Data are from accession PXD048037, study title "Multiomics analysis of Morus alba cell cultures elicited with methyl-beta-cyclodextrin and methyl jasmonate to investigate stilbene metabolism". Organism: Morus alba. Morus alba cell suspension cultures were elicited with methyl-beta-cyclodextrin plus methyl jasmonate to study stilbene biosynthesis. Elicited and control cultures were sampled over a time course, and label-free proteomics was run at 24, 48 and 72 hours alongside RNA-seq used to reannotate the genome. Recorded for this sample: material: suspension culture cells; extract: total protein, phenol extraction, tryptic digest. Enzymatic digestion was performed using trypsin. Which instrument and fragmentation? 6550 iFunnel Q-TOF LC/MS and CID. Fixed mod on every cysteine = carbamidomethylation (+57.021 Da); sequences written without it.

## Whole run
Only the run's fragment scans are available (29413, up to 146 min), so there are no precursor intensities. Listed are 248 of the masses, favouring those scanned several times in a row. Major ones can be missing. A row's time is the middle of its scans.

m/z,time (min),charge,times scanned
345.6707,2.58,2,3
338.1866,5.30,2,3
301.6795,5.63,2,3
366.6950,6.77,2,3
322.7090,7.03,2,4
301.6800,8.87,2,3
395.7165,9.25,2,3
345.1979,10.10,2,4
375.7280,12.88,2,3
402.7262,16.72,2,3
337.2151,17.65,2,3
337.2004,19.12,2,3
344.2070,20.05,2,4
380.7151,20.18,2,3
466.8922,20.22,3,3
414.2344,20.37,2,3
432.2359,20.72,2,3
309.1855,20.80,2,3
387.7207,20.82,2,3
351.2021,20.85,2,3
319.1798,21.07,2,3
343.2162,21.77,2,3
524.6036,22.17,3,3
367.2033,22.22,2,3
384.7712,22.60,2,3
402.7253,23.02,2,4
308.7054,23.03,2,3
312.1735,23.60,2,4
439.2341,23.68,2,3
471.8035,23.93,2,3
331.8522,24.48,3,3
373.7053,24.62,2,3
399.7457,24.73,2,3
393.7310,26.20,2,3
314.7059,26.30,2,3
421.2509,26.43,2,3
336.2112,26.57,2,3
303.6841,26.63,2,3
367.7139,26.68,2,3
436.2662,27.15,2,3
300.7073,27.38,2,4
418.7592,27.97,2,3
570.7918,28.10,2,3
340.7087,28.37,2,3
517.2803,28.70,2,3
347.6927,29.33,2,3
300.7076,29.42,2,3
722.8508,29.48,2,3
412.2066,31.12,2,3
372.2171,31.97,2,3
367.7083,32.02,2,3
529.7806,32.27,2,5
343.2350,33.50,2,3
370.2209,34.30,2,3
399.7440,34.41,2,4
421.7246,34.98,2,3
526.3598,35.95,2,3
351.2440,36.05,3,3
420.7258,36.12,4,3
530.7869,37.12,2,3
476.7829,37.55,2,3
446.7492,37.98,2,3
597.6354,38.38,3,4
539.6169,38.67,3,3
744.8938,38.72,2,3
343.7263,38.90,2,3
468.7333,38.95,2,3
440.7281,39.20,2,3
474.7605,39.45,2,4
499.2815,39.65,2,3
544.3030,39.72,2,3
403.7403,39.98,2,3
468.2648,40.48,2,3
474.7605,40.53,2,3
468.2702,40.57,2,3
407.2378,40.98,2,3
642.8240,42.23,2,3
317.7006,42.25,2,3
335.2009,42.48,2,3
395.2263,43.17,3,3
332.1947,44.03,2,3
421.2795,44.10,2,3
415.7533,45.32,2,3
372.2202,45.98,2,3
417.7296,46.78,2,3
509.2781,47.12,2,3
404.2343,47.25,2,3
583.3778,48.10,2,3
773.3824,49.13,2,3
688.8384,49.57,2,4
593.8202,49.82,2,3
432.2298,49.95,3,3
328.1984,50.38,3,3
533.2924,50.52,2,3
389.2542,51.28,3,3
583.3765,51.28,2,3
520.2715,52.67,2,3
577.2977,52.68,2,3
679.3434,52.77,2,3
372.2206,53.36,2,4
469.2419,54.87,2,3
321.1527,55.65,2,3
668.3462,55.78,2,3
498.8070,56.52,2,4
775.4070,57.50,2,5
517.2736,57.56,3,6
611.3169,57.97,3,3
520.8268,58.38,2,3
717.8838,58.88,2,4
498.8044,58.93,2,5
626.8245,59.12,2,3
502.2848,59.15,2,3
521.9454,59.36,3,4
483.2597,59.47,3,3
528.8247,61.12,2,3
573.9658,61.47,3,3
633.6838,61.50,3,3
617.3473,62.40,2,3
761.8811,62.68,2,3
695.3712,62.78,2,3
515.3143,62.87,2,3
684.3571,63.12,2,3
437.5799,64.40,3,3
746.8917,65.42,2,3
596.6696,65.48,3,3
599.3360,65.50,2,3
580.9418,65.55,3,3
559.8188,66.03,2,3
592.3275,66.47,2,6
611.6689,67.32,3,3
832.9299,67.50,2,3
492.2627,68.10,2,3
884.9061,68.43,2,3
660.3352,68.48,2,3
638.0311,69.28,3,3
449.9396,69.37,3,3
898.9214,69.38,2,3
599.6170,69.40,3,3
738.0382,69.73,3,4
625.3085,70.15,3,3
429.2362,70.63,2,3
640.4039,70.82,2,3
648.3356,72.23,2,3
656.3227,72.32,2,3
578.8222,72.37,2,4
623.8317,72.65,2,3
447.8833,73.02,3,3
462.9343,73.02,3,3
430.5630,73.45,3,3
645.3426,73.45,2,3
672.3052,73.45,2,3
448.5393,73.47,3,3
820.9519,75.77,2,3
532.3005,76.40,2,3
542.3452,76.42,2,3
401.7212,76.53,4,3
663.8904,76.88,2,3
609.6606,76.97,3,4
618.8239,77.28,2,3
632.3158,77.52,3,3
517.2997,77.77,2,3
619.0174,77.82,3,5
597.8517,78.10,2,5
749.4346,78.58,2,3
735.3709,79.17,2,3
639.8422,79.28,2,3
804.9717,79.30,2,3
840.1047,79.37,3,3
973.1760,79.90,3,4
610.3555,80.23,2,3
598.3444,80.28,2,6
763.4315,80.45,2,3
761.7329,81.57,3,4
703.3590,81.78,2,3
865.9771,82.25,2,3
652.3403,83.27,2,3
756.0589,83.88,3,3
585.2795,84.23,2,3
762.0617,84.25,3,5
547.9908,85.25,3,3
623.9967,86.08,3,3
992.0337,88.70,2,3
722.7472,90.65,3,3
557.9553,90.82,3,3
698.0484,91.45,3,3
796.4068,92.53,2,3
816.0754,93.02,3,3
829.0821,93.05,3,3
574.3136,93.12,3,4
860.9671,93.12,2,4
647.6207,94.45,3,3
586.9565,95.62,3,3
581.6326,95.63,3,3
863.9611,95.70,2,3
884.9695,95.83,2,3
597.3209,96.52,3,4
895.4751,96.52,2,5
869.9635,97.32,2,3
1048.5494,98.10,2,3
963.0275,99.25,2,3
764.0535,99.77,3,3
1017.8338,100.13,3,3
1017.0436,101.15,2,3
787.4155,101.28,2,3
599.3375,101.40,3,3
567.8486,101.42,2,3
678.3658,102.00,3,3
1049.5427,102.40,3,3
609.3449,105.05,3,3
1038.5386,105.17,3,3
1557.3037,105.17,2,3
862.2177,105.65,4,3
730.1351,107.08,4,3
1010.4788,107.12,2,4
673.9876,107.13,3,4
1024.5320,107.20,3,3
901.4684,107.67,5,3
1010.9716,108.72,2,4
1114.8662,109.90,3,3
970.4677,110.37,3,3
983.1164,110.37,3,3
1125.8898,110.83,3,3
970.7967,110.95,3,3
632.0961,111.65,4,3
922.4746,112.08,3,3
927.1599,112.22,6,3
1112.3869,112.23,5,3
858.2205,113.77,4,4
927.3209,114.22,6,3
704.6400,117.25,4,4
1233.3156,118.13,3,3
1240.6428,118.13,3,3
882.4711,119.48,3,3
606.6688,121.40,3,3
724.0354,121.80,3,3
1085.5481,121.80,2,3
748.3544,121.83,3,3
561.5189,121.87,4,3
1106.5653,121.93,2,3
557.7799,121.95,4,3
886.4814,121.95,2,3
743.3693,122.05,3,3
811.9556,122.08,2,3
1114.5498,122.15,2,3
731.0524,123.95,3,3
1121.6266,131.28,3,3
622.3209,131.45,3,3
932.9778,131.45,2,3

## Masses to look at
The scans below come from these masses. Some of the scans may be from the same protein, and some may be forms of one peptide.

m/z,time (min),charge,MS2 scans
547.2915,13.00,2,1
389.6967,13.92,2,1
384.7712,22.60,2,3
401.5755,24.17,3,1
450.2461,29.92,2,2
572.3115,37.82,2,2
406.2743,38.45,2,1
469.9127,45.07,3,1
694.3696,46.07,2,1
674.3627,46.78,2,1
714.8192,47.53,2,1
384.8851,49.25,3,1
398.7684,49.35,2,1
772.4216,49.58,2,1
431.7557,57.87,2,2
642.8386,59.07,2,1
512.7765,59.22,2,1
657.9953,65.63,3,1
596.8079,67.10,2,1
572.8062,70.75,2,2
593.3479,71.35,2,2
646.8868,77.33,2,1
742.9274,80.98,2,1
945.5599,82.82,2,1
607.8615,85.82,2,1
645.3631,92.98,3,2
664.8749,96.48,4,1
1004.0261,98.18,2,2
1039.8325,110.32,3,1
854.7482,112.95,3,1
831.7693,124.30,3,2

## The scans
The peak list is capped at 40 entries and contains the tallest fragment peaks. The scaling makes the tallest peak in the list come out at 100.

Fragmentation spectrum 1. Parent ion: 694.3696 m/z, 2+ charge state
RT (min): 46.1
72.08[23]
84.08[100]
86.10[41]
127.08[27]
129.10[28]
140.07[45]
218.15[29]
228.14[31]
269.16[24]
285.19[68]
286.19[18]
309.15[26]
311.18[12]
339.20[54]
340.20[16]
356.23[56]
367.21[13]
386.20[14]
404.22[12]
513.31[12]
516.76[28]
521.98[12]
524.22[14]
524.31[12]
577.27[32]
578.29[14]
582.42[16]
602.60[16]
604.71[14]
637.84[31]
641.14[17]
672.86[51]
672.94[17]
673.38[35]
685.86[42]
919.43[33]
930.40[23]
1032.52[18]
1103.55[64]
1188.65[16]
Proposed peptide: LK(carb)AINDICAQAK
Confidence in the match: 40%
Source protein: ATP synthase subunit O (L484_012522, W9QMG5, Morus notabilis), if the peptide is right
Ion assignments: 218.15 (y2); 577.27 (y5); 919.43 (y8); 1032.52 (y9); 516.76 (y9^2); 1103.55 (y10); 637.84 (y11^2); 285.19 (b2); 356.23 (b3); 339.20 (b3-NH3); 685.86 (p-NH3^2); 84.08 (imm. K-NH3); 86.10 (imm. L/I)

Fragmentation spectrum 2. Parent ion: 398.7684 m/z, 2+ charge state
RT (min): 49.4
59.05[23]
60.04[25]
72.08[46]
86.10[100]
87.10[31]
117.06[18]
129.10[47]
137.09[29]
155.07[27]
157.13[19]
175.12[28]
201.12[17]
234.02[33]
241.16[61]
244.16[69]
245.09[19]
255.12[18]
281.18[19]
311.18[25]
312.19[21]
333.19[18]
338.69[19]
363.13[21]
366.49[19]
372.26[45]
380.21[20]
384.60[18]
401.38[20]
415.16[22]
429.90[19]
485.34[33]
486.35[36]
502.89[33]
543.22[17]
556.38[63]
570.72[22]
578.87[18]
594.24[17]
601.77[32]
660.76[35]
Proposed peptide: (fo)-VIALKPK
Confidence in the match: 65%
Also possible: (fo)-VLALKPK (confidence 20%)
Leucine and isoleucine cannot be told apart here.
Source protein: Quinone oxidoreductase-like protein (L484_020497, W9S0M4, Morus notabilis)
Ion assignments for the leading candidate: 244.16 (y2); 372.26 (y3); 485.34 (y4); 556.38 (y5); 241.16 (b2); 312.19 (b3); 86.10 (imm. L/I)

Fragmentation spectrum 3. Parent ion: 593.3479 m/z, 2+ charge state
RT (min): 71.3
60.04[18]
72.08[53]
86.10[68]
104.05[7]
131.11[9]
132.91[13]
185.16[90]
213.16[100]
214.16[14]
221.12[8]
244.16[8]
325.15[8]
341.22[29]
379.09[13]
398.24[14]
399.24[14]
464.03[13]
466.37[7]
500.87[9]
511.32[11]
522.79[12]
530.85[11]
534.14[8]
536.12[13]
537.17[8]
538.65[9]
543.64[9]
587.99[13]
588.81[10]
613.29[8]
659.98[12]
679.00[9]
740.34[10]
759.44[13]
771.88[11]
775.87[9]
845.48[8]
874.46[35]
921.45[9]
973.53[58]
Proposed peptide: VLVDTFLGPPK
Confidence in the match: 99%
Source protein: Uricase (L484_012597, W9QVV0, Morus notabilis)
Ion assignments: 244.16 (y2); 341.22 (y3); 398.24 (y4); 511.32 (y5); 759.44 (y7); 874.46 (y8); 973.53 (y9); 213.16 (b2); 845.48 (b8); 185.16 (a2); 72.08 (imm. V); 86.10 (imm. L/I)

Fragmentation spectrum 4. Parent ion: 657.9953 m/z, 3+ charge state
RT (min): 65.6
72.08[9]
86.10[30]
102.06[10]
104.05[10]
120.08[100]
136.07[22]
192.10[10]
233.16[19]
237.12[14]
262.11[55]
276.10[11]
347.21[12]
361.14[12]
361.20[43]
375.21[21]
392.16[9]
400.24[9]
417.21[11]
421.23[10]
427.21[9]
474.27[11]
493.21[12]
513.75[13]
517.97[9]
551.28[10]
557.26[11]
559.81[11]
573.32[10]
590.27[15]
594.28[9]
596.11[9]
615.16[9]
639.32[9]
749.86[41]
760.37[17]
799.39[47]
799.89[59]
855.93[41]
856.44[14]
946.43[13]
Proposed peptide: GGFIVSSHLQGEAVNDWR
Confidence in the match: 90%
Source protein: Naringenin,2-oxoglutarate 3-dioxygenase (F3H, A0A1D8KVT4, Morus alba)
Ion assignments: 361.20 (y2); 590.27 (y4); 760.37 (y6); 946.43 (y8); 594.28 (y10^2); 749.86 (y13^2); 799.39 (y14^2); 855.93 (y15^2); 262.11 (b3); 375.21 (b4); 474.27 (b5); 347.21 (a4); 72.08 (imm. V); 86.10 (imm. L/I); 102.06 (imm. E); 120.08 (imm. F); 799.89 (y14^2 isotope)

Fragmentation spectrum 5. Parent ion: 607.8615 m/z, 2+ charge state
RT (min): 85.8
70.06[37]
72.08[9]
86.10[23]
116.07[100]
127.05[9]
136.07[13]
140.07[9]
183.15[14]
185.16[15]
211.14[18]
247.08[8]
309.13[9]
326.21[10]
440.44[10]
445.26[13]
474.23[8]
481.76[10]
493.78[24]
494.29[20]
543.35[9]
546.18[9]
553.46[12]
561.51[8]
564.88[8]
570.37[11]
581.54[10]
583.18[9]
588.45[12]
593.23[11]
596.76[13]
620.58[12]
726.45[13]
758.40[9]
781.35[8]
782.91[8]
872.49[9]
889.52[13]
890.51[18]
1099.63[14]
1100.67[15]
Proposed peptide: (carb)-ATGKIVIYPIP
Confidence in the match: 15%
Also possible: ATGK(carb)IVIYPIP (confidence 10%)
The doubt is over which residue is modified.
Source protein: Quinone oxidoreductase-like protein (L484_020497, W9S0M4, Morus notabilis), if the peptide is right
Ion assignments for the leading candidate: 116.07 (y1); 326.21 (y3); 1100.67 (y10); 726.45 (b7); 889.52 (b8); 445.26 (b8^2); 493.78 (b9^2); 1099.63 (b10); 211.14 (y2-H2O); 872.49 (b8-NH3); 70.06 (imm. P); 72.08 (imm. V); 86.10 (imm. L/I); 136.07 (imm. Y)

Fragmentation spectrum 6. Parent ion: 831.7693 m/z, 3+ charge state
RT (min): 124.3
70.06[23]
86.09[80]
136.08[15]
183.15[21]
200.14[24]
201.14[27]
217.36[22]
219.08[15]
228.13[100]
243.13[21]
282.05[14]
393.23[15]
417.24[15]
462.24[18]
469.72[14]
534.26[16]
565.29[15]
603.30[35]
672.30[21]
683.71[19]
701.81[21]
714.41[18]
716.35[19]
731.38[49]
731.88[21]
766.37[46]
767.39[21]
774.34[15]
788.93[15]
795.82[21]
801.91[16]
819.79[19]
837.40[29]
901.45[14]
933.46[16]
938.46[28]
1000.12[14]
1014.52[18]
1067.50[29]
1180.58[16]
Proposed peptide: NLSFVEAASLPLAIETAYEGLER
Confidence in the match: 90%
Source protein: Quinone oxidoreductase-like protein (L484_020497, W9S0M4, Morus notabilis)
Ion assignments: 417.24 (y3); 603.30 (y5); 766.37 (y6); 837.40 (y7); 938.46 (y8); 469.72 (y8^2); 1067.50 (y9); 534.26 (y9^2); 1180.58 (y10); 731.38 (y13^2); 228.13 (b2); 462.24 (b4); 901.45 (b9-H2O); 1014.52 (b10-H2O); 200.14 (a2); 243.13 (IE internal); 70.06 (imm. P); 86.09 (imm. L/I); 136.08 (imm. Y)

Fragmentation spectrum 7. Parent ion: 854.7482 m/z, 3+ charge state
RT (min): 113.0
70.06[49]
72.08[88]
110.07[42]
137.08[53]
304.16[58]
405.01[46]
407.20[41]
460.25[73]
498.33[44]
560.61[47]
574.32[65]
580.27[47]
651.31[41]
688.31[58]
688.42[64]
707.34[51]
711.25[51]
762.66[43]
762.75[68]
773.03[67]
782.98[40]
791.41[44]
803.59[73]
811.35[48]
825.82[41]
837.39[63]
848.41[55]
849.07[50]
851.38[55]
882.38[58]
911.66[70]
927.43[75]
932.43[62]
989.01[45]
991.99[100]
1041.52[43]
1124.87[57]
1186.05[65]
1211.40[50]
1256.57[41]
Proposed peptide: IDDHVACAVAGIMSDANILINTAR and a sodium ion in place of a proton (+21.982 Da), position not fixed by the fragments
Confidence in the match: 25%
Source protein: Proteasome subunit alpha type (L484_017207, W9R3I6, Morus notabilis), if the peptide is right
Ion assignments: 574.32 (y5); 791.41 (y15^2); 991.99 (y19^2); 1041.52 (y20^2); 580.27 (b5); 651.31 (b6); 811.35 (b7); 882.38 (b8); 1186.05 (b23-NH3^2); 849.07 (p-NH3^3); 72.08 (imm. V); 110.07 (imm. H)

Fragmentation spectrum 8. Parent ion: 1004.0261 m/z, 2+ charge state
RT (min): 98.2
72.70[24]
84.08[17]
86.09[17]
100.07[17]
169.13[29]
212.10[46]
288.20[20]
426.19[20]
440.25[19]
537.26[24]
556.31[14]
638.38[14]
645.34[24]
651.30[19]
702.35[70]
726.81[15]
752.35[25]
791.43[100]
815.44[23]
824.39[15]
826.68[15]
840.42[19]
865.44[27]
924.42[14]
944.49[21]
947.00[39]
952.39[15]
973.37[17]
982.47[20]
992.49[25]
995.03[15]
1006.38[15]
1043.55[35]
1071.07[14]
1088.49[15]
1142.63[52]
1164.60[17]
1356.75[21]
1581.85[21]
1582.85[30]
Proposed peptide: GGPVDPQTLVVELGPMEIR
Confidence in the match: 90%
Source protein: alpha-mannosidase (L484_008682, W9R0T3, Morus notabilis)
Ion assignments: 288.20 (y2); 645.34 (y5); 702.35 (y6); 815.44 (y7); 944.49 (y8); 1043.55 (y9); 1142.63 (y10); 1356.75 (y12); 1581.85 (y14); 791.43 (y14^2); 947.00 (y17^2); 212.10 (b3); 426.19 (b5); 651.30 (b7); 752.35 (b8); 865.44 (b9); 840.42 (y15-NH3^2); 995.03 (p-H2O^2); 440.25 (PQTL internal); 537.26 (PVDPQ internal); 638.38 (PQTLVV internal); 86.09 (imm. L/I); 1582.85 (y14 isotope)

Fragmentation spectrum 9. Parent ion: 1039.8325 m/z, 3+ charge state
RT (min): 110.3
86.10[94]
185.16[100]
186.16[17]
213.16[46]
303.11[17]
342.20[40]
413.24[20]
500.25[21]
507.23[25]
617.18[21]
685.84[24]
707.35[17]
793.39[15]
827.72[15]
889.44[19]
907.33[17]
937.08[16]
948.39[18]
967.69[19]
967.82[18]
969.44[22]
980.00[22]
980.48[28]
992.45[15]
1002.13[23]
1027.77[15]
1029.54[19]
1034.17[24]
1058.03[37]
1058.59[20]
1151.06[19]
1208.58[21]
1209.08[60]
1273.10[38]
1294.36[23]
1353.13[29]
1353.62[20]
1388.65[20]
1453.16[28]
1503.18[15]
Proposed peptide: IVEACEDWGVFQVVDHGVDAALISNMSR
Confidence in the match: 90%
Source protein: Naringenin,2-oxoglutarate 3-dioxygenase (F3H, A0A1D8KVT4, Morus alba)
Ion assignments: 507.23 (y4); 707.35 (y6); 685.84 (y13^2); 980.00 (y18^2); 1058.03 (y20^2); 1151.06 (y21^2); 1208.58 (y22^2); 1273.10 (y23^2); 1353.13 (y24^2); 1388.65 (y25^2); 1453.16 (y26^2); 1002.13 (y27^3); 213.16 (b2); 342.20 (b3); 413.24 (b4); 185.16 (a2); 1034.17 (p-NH3^3); 86.10 (imm. L/I)

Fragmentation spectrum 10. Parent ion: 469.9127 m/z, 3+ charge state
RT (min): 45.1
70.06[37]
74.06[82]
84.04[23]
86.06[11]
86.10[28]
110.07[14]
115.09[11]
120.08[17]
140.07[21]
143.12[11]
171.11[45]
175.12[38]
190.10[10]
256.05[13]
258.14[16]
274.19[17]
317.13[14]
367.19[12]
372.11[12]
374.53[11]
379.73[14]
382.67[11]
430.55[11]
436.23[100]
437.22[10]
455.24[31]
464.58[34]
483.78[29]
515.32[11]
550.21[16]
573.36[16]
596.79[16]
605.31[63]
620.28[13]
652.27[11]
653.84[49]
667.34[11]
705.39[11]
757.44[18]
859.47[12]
Proposed peptide: TPS(fo)EAHLEQIVR
Confidence in the match: 85%
Source protein: Acetolactate synthase (L484_001099, W9R5V6, Morus notabilis)
Ion assignments: 175.12 (y1); 274.19 (y2); 515.32 (y4); 757.44 (y6); 605.31 (y10^2); 653.84 (y11^2); 436.23 (y11^3); 596.79 (y10-NH3^2); 317.13 (b6-H2O^2); 74.06 (a1); 171.11 (a2); 70.06 (imm. P); 84.04 (imm. E-H2O); 86.10 (imm. L/I); 110.07 (imm. H)

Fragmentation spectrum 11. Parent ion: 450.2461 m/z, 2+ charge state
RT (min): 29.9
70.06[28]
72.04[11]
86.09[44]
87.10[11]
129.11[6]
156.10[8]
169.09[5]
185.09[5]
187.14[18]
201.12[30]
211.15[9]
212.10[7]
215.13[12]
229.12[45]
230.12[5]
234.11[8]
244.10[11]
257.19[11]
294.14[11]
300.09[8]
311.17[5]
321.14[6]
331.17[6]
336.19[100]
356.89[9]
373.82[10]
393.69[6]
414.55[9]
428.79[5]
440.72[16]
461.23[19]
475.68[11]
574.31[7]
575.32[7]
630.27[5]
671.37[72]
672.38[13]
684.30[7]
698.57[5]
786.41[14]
Proposed peptide: IDPLGEGAK
Confidence in the match: 95%
Source protein: alpha-mannosidase (L484_008682, W9R0T3, Morus notabilis)
Ion assignments: 461.23 (y5); 574.31 (y6); 671.37 (y7); 336.19 (y7^2); 786.41 (y8); 229.12 (b2); 201.12 (a2); 211.15 (PL internal); 70.06 (imm. P); 86.09 (imm. L/I)

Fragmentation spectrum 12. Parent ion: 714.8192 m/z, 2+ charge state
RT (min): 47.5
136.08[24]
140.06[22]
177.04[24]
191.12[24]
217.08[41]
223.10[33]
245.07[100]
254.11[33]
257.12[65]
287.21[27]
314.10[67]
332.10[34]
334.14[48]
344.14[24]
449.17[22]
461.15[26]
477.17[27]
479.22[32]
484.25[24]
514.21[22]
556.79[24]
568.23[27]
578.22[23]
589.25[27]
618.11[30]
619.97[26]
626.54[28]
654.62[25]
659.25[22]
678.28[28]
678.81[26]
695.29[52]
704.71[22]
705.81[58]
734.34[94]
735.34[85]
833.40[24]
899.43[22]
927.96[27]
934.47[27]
Proposed peptide: none found

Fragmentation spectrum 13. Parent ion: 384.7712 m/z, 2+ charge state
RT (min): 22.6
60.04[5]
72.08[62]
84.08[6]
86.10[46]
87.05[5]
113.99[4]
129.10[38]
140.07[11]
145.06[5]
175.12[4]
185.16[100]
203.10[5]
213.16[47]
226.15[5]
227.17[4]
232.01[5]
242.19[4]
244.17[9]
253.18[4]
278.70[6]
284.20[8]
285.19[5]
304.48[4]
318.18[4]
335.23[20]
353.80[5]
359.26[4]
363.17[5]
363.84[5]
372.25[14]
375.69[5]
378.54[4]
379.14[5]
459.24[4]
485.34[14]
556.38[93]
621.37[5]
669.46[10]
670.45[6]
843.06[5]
Proposed peptide: VLALKPK
Confidence in the match: 50%
Also possible: VIALKPK (confidence 50%)
Leucine and isoleucine cannot be told apart here.
Source protein: Quinone oxidoreductase-like protein (L484_020497, W9S0M4, Morus notabilis)
Ion assignments for the leading candidate: 244.17 (y2); 485.34 (y4); 556.38 (y5); 278.70 (y5^2); 669.46 (y6); 335.23 (y6^2); 213.16 (b2); 284.20 (b3); 129.10 (y1-H2O); 185.16 (a2); 72.08 (imm. V); 84.08 (imm. K-NH3); 86.10 (imm. L/I)

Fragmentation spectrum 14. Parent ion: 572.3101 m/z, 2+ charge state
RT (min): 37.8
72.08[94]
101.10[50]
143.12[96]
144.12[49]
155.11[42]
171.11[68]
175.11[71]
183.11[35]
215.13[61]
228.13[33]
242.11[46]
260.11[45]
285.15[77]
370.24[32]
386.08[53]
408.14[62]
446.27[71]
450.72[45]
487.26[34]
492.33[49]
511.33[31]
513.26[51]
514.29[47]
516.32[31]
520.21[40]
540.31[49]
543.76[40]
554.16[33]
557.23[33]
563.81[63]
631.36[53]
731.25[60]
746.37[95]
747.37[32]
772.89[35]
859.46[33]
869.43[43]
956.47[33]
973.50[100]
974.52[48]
Proposed peptide: AVNIDNAGTLR
Confidence in the match: 99%
Source protein: Eukaryotic translation initiation factor 4G (L484_008016, W9QJ22, Morus notabilis)
Ion assignments: 446.27 (y4); 746.37 (y7); 859.46 (y8); 973.50 (y9); 487.26 (y9^2); 171.11 (b2); 285.15 (b3); 513.26 (b5); 956.47 (y9-NH3); 143.12 (a2); 72.08 (imm. V)

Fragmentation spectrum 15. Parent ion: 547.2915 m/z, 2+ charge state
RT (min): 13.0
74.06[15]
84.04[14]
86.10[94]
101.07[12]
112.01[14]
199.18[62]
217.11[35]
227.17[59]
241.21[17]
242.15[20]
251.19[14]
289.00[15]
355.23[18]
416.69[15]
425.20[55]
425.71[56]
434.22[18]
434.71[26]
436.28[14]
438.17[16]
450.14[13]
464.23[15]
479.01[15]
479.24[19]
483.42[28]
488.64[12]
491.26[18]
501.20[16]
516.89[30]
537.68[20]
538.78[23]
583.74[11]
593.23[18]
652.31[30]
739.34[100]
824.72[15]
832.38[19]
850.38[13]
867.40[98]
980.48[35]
Proposed peptide: LLQSSTSTEK
Confidence in the match: 99%
Source protein: Proteasome subunit alpha type (L484_017207, W9R3I6, Morus notabilis)
Ion assignments: 464.23 (y4); 652.31 (y6); 739.34 (y7); 867.40 (y8); 980.48 (y9); 227.17 (b2); 355.23 (b3); 850.38 (y8-NH3); 425.20 (y8-H2O^2); 199.18 (a2); 538.78 (p-NH3^2); 242.15 (LQ internal); 74.06 (imm. T); 86.10 (imm. L/I)

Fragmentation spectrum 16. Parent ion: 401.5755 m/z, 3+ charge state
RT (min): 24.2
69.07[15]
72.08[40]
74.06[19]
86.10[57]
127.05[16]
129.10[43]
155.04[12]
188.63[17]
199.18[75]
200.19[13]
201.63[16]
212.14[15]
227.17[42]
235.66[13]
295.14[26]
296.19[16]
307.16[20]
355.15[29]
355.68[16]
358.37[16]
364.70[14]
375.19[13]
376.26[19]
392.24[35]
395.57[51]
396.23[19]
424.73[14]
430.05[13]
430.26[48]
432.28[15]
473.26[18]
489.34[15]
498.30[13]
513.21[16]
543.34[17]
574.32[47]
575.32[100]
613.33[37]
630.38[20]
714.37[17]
Proposed peptide: LRDIDTITKK
Confidence in the match: 98%
Source protein: ATP synthase subunit O (L484_012522, W9QMG5, Morus notabilis)
Ion assignments: 74.06 (y1^2); 376.26 (y3); 188.63 (y3^2); 489.34 (y4); 498.30 (b4); 613.33 (b5); 307.16 (b5^2); 714.37 (b6); 129.10 (y1-H2O); 395.57 (p-H2O^3); 86.10 (imm. L/I)

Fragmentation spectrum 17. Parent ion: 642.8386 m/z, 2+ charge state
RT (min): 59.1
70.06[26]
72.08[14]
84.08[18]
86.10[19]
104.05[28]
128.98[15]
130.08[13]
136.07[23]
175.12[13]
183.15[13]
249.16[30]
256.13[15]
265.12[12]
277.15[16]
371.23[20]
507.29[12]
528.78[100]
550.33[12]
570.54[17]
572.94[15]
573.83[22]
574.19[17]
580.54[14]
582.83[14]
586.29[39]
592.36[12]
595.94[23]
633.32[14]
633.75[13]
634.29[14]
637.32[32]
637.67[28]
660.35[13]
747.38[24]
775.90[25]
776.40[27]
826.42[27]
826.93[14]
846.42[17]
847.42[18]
Proposed peptide: IDPLGEGAK(carb)WR
Confidence in the match: 80%
Source protein: alpha-mannosidase (L484_008682, W9R0T3, Morus notabilis), if the peptide is right
Ion assignments: 175.12 (y1); 660.35 (y5); 846.42 (y7); 528.78 (y9^2); 586.29 (y10^2); 70.06 (imm. P); 86.10 (imm. L/I)

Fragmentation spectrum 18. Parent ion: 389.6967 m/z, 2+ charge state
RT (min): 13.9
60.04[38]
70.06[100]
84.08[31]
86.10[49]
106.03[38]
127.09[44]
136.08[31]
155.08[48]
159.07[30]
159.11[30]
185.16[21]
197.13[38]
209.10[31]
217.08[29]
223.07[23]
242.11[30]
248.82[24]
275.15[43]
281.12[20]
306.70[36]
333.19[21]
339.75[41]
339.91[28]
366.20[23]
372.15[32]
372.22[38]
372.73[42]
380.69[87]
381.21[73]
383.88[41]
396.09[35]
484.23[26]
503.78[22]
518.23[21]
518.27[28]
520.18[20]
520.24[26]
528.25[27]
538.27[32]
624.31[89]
Proposed peptide: GPSGFSAR
Confidence in the match: 80%
Source protein: Short-chain dehydrogenase TIC 32 (L484_024263, W9QPK6, Morus notabilis), if the peptide is right
Ion assignments: 333.19 (y3); 624.31 (y6); 155.08 (b2); 242.11 (b3); 281.12 (b4-H2O); 127.09 (a2); 380.69 (p-H2O^2); 60.04 (imm. S); 70.06 (imm. P)

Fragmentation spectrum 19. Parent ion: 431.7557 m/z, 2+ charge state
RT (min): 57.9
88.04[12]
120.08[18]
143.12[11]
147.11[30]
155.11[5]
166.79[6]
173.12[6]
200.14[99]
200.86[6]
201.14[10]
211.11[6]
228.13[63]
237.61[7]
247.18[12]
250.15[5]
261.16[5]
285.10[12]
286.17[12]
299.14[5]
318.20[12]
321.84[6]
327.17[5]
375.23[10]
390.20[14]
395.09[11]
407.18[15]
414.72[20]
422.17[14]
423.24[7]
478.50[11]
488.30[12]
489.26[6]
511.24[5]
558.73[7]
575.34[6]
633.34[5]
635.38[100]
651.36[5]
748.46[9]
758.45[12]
Proposed peptide: NIFLEVK
Confidence in the match: 98%
Source protein: ATP synthase 24 kDa subunit (L484_005188, W9QC63, Morus notabilis)
Ion assignments: 147.11 (y1); 375.23 (y3); 488.30 (y4); 635.38 (y5); 318.20 (y5^2); 748.46 (y6); 228.13 (b2); 211.11 (b2-NH3); 200.14 (a2); 423.24 (p-NH3^2); 390.20 (FLE internal); 120.08 (imm. F)

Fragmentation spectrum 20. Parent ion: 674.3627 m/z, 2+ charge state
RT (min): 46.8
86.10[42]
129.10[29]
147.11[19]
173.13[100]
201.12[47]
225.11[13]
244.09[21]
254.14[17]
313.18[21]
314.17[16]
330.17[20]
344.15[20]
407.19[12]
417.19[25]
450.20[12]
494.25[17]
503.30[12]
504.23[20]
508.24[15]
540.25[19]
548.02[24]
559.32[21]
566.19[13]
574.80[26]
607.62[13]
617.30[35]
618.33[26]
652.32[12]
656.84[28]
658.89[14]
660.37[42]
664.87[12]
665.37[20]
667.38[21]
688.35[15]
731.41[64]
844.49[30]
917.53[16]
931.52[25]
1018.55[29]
Proposed peptide: SLESSLATGNLQK
Confidence in the match: 99%
Source protein: Charged multivesicular body protein 1 (L484_008124, W9R194, Morus notabilis)
Ion assignments: 147.11 (y1); 559.32 (y5); 660.37 (y6); 731.41 (y7); 844.49 (y8); 931.52 (y9); 1018.55 (y10); 201.12 (b2); 330.17 (b3); 504.23 (b5); 688.35 (b7); 173.13 (a2); 344.15 (ATGN internal); 86.10 (imm. L/I)

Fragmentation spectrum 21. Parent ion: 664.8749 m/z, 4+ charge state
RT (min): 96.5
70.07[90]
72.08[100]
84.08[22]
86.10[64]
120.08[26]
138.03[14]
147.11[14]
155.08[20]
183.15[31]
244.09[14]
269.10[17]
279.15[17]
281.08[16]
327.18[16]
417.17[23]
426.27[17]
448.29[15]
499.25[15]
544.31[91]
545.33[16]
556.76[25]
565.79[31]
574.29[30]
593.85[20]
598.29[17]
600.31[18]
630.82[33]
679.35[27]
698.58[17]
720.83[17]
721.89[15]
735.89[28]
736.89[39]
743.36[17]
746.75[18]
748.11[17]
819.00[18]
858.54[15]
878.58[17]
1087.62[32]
Proposed peptide: MHGLLK(carb)HADTLPIVPGFDVAGVVVK
Confidence in the match: 30%
Source protein: Quinone oxidoreductase-like protein (L484_020497, W9S0M4, Morus notabilis), if the peptide is right
Ion assignments: 147.11 (y1); 1087.62 (y11); 544.31 (y11^2); 593.85 (y12^2); 269.10 (b2); 574.29 (b10^2); 630.82 (b11^2); 679.35 (b12^2); 735.89 (b13^2); 565.79 (b10-NH3^2); 155.08 (PG internal); 417.17 (PGFD internal); 70.07 (imm. P); 72.08 (imm. V); 84.08 (imm. K-NH3); 86.10 (imm. L/I); 120.08 (imm. F)

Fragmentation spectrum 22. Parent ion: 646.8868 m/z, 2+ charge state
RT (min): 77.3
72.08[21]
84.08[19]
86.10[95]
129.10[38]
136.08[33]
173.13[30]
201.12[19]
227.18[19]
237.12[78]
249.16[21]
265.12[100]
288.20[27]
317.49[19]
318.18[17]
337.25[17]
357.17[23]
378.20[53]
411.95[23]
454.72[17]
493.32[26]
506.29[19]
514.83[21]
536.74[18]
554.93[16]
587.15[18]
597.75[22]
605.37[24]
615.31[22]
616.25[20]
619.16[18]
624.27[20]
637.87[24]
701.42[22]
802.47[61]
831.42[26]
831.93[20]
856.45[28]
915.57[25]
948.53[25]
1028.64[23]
Proposed peptide: TYLLTLK(carb)EIR
Confidence in the match: 80%
Source protein: ATP synthase 24 kDa subunit (L484_005188, W9QC63, Morus notabilis), if the peptide is right
Ion assignments: 288.20 (y2); 701.42 (y5); 802.47 (y6); 915.57 (y7); 1028.64 (y8); 514.83 (y8^2); 265.12 (b2); 378.20 (b3); 237.12 (a2); 637.87 (p-H2O^2); 86.10 (imm. L/I); 136.08 (imm. Y)

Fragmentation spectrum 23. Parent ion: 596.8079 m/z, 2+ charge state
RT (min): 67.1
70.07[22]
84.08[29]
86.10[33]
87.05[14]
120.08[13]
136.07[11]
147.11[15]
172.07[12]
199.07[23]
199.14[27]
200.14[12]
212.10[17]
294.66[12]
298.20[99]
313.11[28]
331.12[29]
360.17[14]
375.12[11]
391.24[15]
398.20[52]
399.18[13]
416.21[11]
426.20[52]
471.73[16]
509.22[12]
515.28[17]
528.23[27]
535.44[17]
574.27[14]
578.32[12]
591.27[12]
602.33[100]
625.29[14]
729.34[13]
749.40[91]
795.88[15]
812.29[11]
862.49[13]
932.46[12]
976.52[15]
Proposed peptide: ESNIFPNMLK
Confidence in the match: 99%
Source protein: Acetolactate synthase (L484_001099, W9R5V6, Morus notabilis)
Ion assignments: 147.11 (y1); 391.24 (y3); 602.33 (y5); 749.40 (y6); 862.49 (y7); 976.52 (y8); 331.12 (b3); 591.27 (b5); 199.07 (b2-H2O); 313.11 (b3-H2O); 426.20 (b4-H2O); 70.07 (imm. P); 84.08 (imm. K-NH3); 86.10 (imm. L/I); 87.05 (imm. N)

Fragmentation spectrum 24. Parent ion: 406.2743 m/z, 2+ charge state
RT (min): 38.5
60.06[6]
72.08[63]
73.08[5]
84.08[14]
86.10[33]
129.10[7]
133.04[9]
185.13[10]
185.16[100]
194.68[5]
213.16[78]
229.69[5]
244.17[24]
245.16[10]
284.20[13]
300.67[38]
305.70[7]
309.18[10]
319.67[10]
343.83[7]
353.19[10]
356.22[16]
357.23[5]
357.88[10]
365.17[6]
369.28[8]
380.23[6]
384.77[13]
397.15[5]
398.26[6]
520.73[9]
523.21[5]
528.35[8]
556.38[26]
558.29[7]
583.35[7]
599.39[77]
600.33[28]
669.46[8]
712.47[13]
Proposed peptide: VIALK(carb)PK
Confidence in the match: 65%
Also possible: VLALK(carb)PK (confidence 20%)
Leucine and isoleucine cannot be told apart here.
Source protein: Quinone oxidoreductase-like protein (L484_020497, W9S0M4, Morus notabilis)
Ion assignments for the leading candidate: 244.17 (y2); 528.35 (y4); 599.39 (y5); 712.47 (y6); 213.16 (b2); 284.20 (b3); 129.10 (y1-H2O); 185.16 (a2); 185.13 (IA internal); 72.08 (imm. V); 86.10 (imm. L/I)

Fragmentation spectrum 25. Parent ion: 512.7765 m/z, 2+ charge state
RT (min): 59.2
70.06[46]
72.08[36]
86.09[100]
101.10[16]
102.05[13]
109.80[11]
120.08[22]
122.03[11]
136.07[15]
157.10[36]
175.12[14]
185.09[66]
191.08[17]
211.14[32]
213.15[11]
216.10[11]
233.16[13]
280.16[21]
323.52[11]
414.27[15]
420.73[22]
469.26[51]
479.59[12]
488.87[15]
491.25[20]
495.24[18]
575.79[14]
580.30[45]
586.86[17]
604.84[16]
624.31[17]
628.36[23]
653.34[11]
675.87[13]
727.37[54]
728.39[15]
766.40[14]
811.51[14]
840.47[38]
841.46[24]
Proposed peptide: SPLFSQFAK
Confidence in the match: 99%
Source protein: ATP synthase subunit O (L484_012522, W9QMG5, Morus notabilis)
Ion assignments: 580.30 (y5); 727.37 (y6); 420.73 (y7^2); 185.09 (b2); 280.16 (b3-H2O); 157.10 (a2); 211.14 (PL internal); 216.10 (SQ internal); 70.06 (imm. P); 86.09 (imm. L/I); 120.08 (imm. F)

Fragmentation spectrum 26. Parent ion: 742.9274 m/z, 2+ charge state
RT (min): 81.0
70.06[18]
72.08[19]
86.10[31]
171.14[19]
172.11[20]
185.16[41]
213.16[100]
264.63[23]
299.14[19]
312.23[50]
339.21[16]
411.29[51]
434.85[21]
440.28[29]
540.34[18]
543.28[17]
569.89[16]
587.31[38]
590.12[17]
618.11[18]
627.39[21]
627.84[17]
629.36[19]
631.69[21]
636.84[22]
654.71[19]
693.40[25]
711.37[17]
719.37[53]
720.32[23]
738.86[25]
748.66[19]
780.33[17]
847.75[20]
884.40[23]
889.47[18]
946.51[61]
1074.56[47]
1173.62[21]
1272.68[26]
Proposed peptide: VLVVGAGGLGCELLK
Confidence in the match: 99%
Source protein: NEDD8-activating enzyme E1 catalytic subunit (L484_007346, W9QV23, Morus notabilis)
Ion assignments: 719.37 (y6); 889.47 (y8); 946.51 (y9); 1074.56 (y11); 1173.62 (y12); 587.31 (y12^2); 1272.68 (y13); 636.84 (y13^2); 693.40 (y14^2); 213.16 (b2); 312.23 (b3); 411.29 (b4); 627.84 (y13-H2O^2); 185.16 (a2); 72.08 (imm. V); 86.10 (imm. L/I)

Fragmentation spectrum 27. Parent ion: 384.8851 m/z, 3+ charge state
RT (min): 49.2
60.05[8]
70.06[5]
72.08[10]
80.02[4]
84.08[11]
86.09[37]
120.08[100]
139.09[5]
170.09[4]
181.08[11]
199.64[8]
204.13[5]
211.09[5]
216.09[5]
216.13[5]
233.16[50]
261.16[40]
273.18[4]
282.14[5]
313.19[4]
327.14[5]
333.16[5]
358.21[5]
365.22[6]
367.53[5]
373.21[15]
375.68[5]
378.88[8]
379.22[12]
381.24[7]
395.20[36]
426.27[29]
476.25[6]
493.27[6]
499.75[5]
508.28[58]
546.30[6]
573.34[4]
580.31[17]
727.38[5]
Against scan 25, this peptide measures about 128.10 Da heavier. Shared peaks include scan 25's y5 and y6. Shifted by that mass: that scan's b2 to 313.19 (b3 here).
Proposed peptide: KSPLFSQFAK
Confidence in the match: 99%
Source protein: ATP synthase subunit O (L484_012522, W9QMG5, Morus notabilis)
Ion assignments: 365.22 (y3); 493.27 (y4); 580.31 (y5); 727.38 (y6); 216.13 (b2); 313.19 (b3); 426.27 (b4); 573.34 (b5); 476.25 (y4-NH3); 282.14 (y5-NH3^2); 378.88 (p-H2O^3); 379.22 (p-NH3^3); 233.16 (LF-CO internal); 261.16 (LF internal); 70.06 (imm. P); 84.08 (imm. K-NH3); 86.09 (imm. L/I); 120.08 (imm. F)

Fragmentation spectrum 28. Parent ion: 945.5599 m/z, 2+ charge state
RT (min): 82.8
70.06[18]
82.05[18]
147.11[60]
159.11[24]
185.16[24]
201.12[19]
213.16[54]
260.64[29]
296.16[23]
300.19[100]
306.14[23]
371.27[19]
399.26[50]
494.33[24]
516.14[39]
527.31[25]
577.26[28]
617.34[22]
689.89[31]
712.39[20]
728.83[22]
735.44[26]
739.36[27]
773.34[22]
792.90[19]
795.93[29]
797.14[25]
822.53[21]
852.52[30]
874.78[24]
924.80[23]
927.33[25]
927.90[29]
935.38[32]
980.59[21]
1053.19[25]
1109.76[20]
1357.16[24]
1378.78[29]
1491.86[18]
Proposed peptide: SVLVLGGAGGVGTHIIQLAK
Confidence in the match: 90%
Source protein: Quinone oxidoreductase-like protein (L484_020497, W9S0M4, Morus notabilis)
Ion assignments: 147.11 (y1); 822.53 (y7); 980.59 (y9); 1378.78 (y15); 689.89 (y15^2); 1491.86 (y16); 852.52 (y18^2); 300.19 (b3); 399.26 (b4); 201.12 (y2-NH3); 494.33 (b5-H2O); 159.11 (a2)

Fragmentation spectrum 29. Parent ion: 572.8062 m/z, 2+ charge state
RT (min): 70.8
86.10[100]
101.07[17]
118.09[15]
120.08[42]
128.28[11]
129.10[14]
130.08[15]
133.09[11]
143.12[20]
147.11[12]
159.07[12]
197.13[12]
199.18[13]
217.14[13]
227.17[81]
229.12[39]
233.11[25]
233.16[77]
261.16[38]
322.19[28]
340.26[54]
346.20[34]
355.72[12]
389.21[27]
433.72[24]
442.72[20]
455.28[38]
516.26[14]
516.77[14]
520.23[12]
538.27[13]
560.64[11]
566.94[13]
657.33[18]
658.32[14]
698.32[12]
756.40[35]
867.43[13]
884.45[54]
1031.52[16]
Proposed peptide: LIGWK(carb)DGANK
Confidence in the match: 40%
Source protein: RuBisCO large subunit-binding protein subunit alpha (L484_016358, W9QEA5, Morus notabilis), if the peptide is right
Ion assignments: 147.11 (y1); 261.16 (y2); 389.21 (y4); 1031.52 (y9); 516.26 (y9^2); 227.17 (b2); 756.40 (b6); 884.45 (b8); 129.10 (y1-H2O); 130.08 (y1-NH3); 657.33 (y6-H2O); 658.32 (y6-NH3); 867.43 (b8-NH3); 433.72 (b8-H2O^2); 199.18 (a2); 86.10 (imm. L/I)

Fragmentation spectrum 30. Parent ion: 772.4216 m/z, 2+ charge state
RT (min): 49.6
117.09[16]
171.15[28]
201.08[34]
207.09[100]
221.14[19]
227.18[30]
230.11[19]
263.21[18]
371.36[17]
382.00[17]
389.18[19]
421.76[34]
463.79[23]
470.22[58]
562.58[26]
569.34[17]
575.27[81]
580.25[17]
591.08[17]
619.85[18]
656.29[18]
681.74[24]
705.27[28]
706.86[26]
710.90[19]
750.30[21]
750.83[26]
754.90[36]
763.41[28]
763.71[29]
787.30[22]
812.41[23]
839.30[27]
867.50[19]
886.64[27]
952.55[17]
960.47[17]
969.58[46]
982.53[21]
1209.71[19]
Proposed peptide: LLVK(carb)SGVTQPAAETS
Confidence in the match: 40%
Source protein: Proteasome subunit alpha type (L484_017207, W9R3I6, Morus notabilis), if the peptide is right
Ion assignments: 207.09 (y2); 575.27 (y6); 960.47 (y10); 227.18 (b2); 969.58 (b9); 569.34 (b11^2); 706.86 (y14-H2O^2); 952.55 (b9-NH3); 710.90 (b14-H2O^2); 763.41 (p-H2O^2)

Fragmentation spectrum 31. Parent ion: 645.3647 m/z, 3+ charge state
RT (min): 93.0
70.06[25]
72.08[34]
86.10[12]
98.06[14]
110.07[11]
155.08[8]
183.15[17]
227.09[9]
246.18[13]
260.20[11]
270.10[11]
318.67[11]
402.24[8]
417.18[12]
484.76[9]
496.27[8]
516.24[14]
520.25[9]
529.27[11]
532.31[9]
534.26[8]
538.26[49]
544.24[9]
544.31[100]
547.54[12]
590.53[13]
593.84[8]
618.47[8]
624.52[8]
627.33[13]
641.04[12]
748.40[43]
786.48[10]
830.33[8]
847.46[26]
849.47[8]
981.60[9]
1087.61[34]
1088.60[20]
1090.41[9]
Proposed peptide: HADTLPIVPGFDVAGVVVK
Confidence in the match: 90%
Source protein: Quinone oxidoreductase-like protein (L484_020497, W9S0M4, Morus notabilis)
Ion assignments: 246.18 (y2); 786.48 (y8); 1087.61 (y11); 544.31 (y11^2); 593.84 (y12^2); 538.26 (b5); 748.40 (b7); 847.46 (b8); 520.25 (b5-H2O); 70.06 (imm. P); 72.08 (imm. V); 86.10 (imm. L/I); 110.07 (imm. H)

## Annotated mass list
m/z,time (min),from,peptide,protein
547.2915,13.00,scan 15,LLQSSTSTEK,Proteasome subunit alpha type (W9R3I6)
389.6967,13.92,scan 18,GPSGFSAR (uncertain),"Short-chain dehydrogenase TIC 32 (W9QPK6), if the peptide is right"
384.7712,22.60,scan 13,VLALKPK (I or L uncertain),Quinone oxidoreductase-like protein (W9S0M4)
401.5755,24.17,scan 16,LRDIDTITKK,ATP synthase subunit O (W9QMG5)
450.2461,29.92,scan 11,IDPLGEGAK,alpha-mannosidase (W9R0T3)
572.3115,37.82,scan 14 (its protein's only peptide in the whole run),AVNIDNAGTLR,Eukaryotic translation initiation factor 4G (W9QJ22) (rests on one peptide)
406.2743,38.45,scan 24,VIALK(carb)PK (I or L uncertain),Quinone oxidoreductase-like protein (W9S0M4)
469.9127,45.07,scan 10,TPS(fo)EAHLEQIVR,Acetolactate synthase (W9R5V6)
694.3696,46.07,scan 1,LK(carb)AINDICAQAK (only a guess),"ATP synthase subunit O (W9QMG5), if the peptide is right"
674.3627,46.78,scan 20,SLESSLATGNLQK,Charged multivesicular body protein 1 (W9R194)
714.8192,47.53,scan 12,unlabelled,-
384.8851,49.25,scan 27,KSPLFSQFAK,ATP synthase subunit O (W9QMG5)
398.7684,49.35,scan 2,(fo)-VIALKPK (I or L uncertain),Quinone oxidoreductase-like protein (W9S0M4)
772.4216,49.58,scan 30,LLVK(carb)SGVTQPAAETS (only a guess),"Proteasome subunit alpha type (W9R3I6), if the peptide is right"
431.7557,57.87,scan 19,NIFLEVK,ATP synthase 24 kDa subunit (W9QC63)
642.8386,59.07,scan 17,IDPLGEGAK(carb)WR (uncertain),"alpha-mannosidase (W9R0T3), if the peptide is right"
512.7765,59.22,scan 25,SPLFSQFAK,ATP synthase subunit O (W9QMG5)
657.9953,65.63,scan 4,GGFIVSSHLQGEAVNDWR,F3H
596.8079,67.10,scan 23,ESNIFPNMLK,Acetolactate synthase (W9R5V6)
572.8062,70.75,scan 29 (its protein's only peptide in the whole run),LIGWK(carb)DGANK (only a guess),"RuBisCO large subunit-binding protein subunit alpha (W9QEA5), if the peptide is right (rests on one peptide)"
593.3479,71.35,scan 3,VLVDTFLGPPK,Uricase (W9QVV0)
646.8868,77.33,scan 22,TYLLTLK(carb)EIR (uncertain),"ATP synthase 24 kDa subunit (W9QC63), if the peptide is right"
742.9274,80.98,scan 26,VLVVGAGGLGCELLK,NEDD8-activating enzyme E1 catalytic subunit (W9QV23)
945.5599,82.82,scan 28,SVLVLGGAGGVGTHIIQLAK,Quinone oxidoreductase-like protein (W9S0M4)
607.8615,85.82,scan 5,(carb)-ATGKIVIYPIP (only a guess),"Quinone oxidoreductase-like protein (W9S0M4), if the peptide is right"
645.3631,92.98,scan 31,HADTLPIVPGFDVAGVVVK,Quinone oxidoreductase-like protein (W9S0M4)
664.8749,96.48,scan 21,MHGLLK(carb)HADTLPIVPGFDVAGVVVK (only a guess),"Quinone oxidoreductase-like protein (W9S0M4), if the peptide is right"
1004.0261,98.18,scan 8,GGPVDPQTLVVELGPMEIR,alpha-mannosidase (W9R0T3)
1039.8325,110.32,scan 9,IVEACEDWGVFQVVDHGVDAALISNMSR,F3H
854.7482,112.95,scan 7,IDDHVACAVAGIMSDANILINTAR with a sodium ion in place of a proton (+21.982 Da); the site is not settled (only a guess),"Proteasome subunit alpha type (W9R3I6), if the peptide is right"
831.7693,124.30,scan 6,NLSFVEAASLPLAIETAYEGLER,Quinone oxidoreductase-like protein (W9S0M4)

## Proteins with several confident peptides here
- Scans 2, 6, 13, 24, 28 and 31: 5 peptides of Quinone oxidoreductase-like protein (L484_020497, W9S0M4, Morus notabilis). These scans cover residues 70-88, 130-159 and 167-186 of its 323 residues. Scans 5 and 21 may belong here too.
- Scans 4 and 9: 2 peptides of Naringenin,2-oxoglutarate 3-dioxygenase (F3H, A0A1D8KVT4, Morus alba). These scans cover residues 60-87 and 111-128 of its 365 residues.
- Scans 8 and 11: 2 peptides of alpha-mannosidase (L484_008682, W9R0T3, Morus notabilis). These scans cover residues 722-730 and 859-877 of its 891 residues. Scan 17 may belong here too.
- Scans 10 and 23: 2 peptides of Acetolactate synthase (L484_001099, W9R5V6, Morus notabilis). These scans cover residues 278-289 and 590-599 of its 666 residues.
- Scans 16, 25 and 27: 3 peptides of ATP synthase subunit O (L484_012522, W9QMG5, Morus notabilis). These scans cover residues 137-146 and 185-194 of its 285 residues. Scan 1 may belong here too.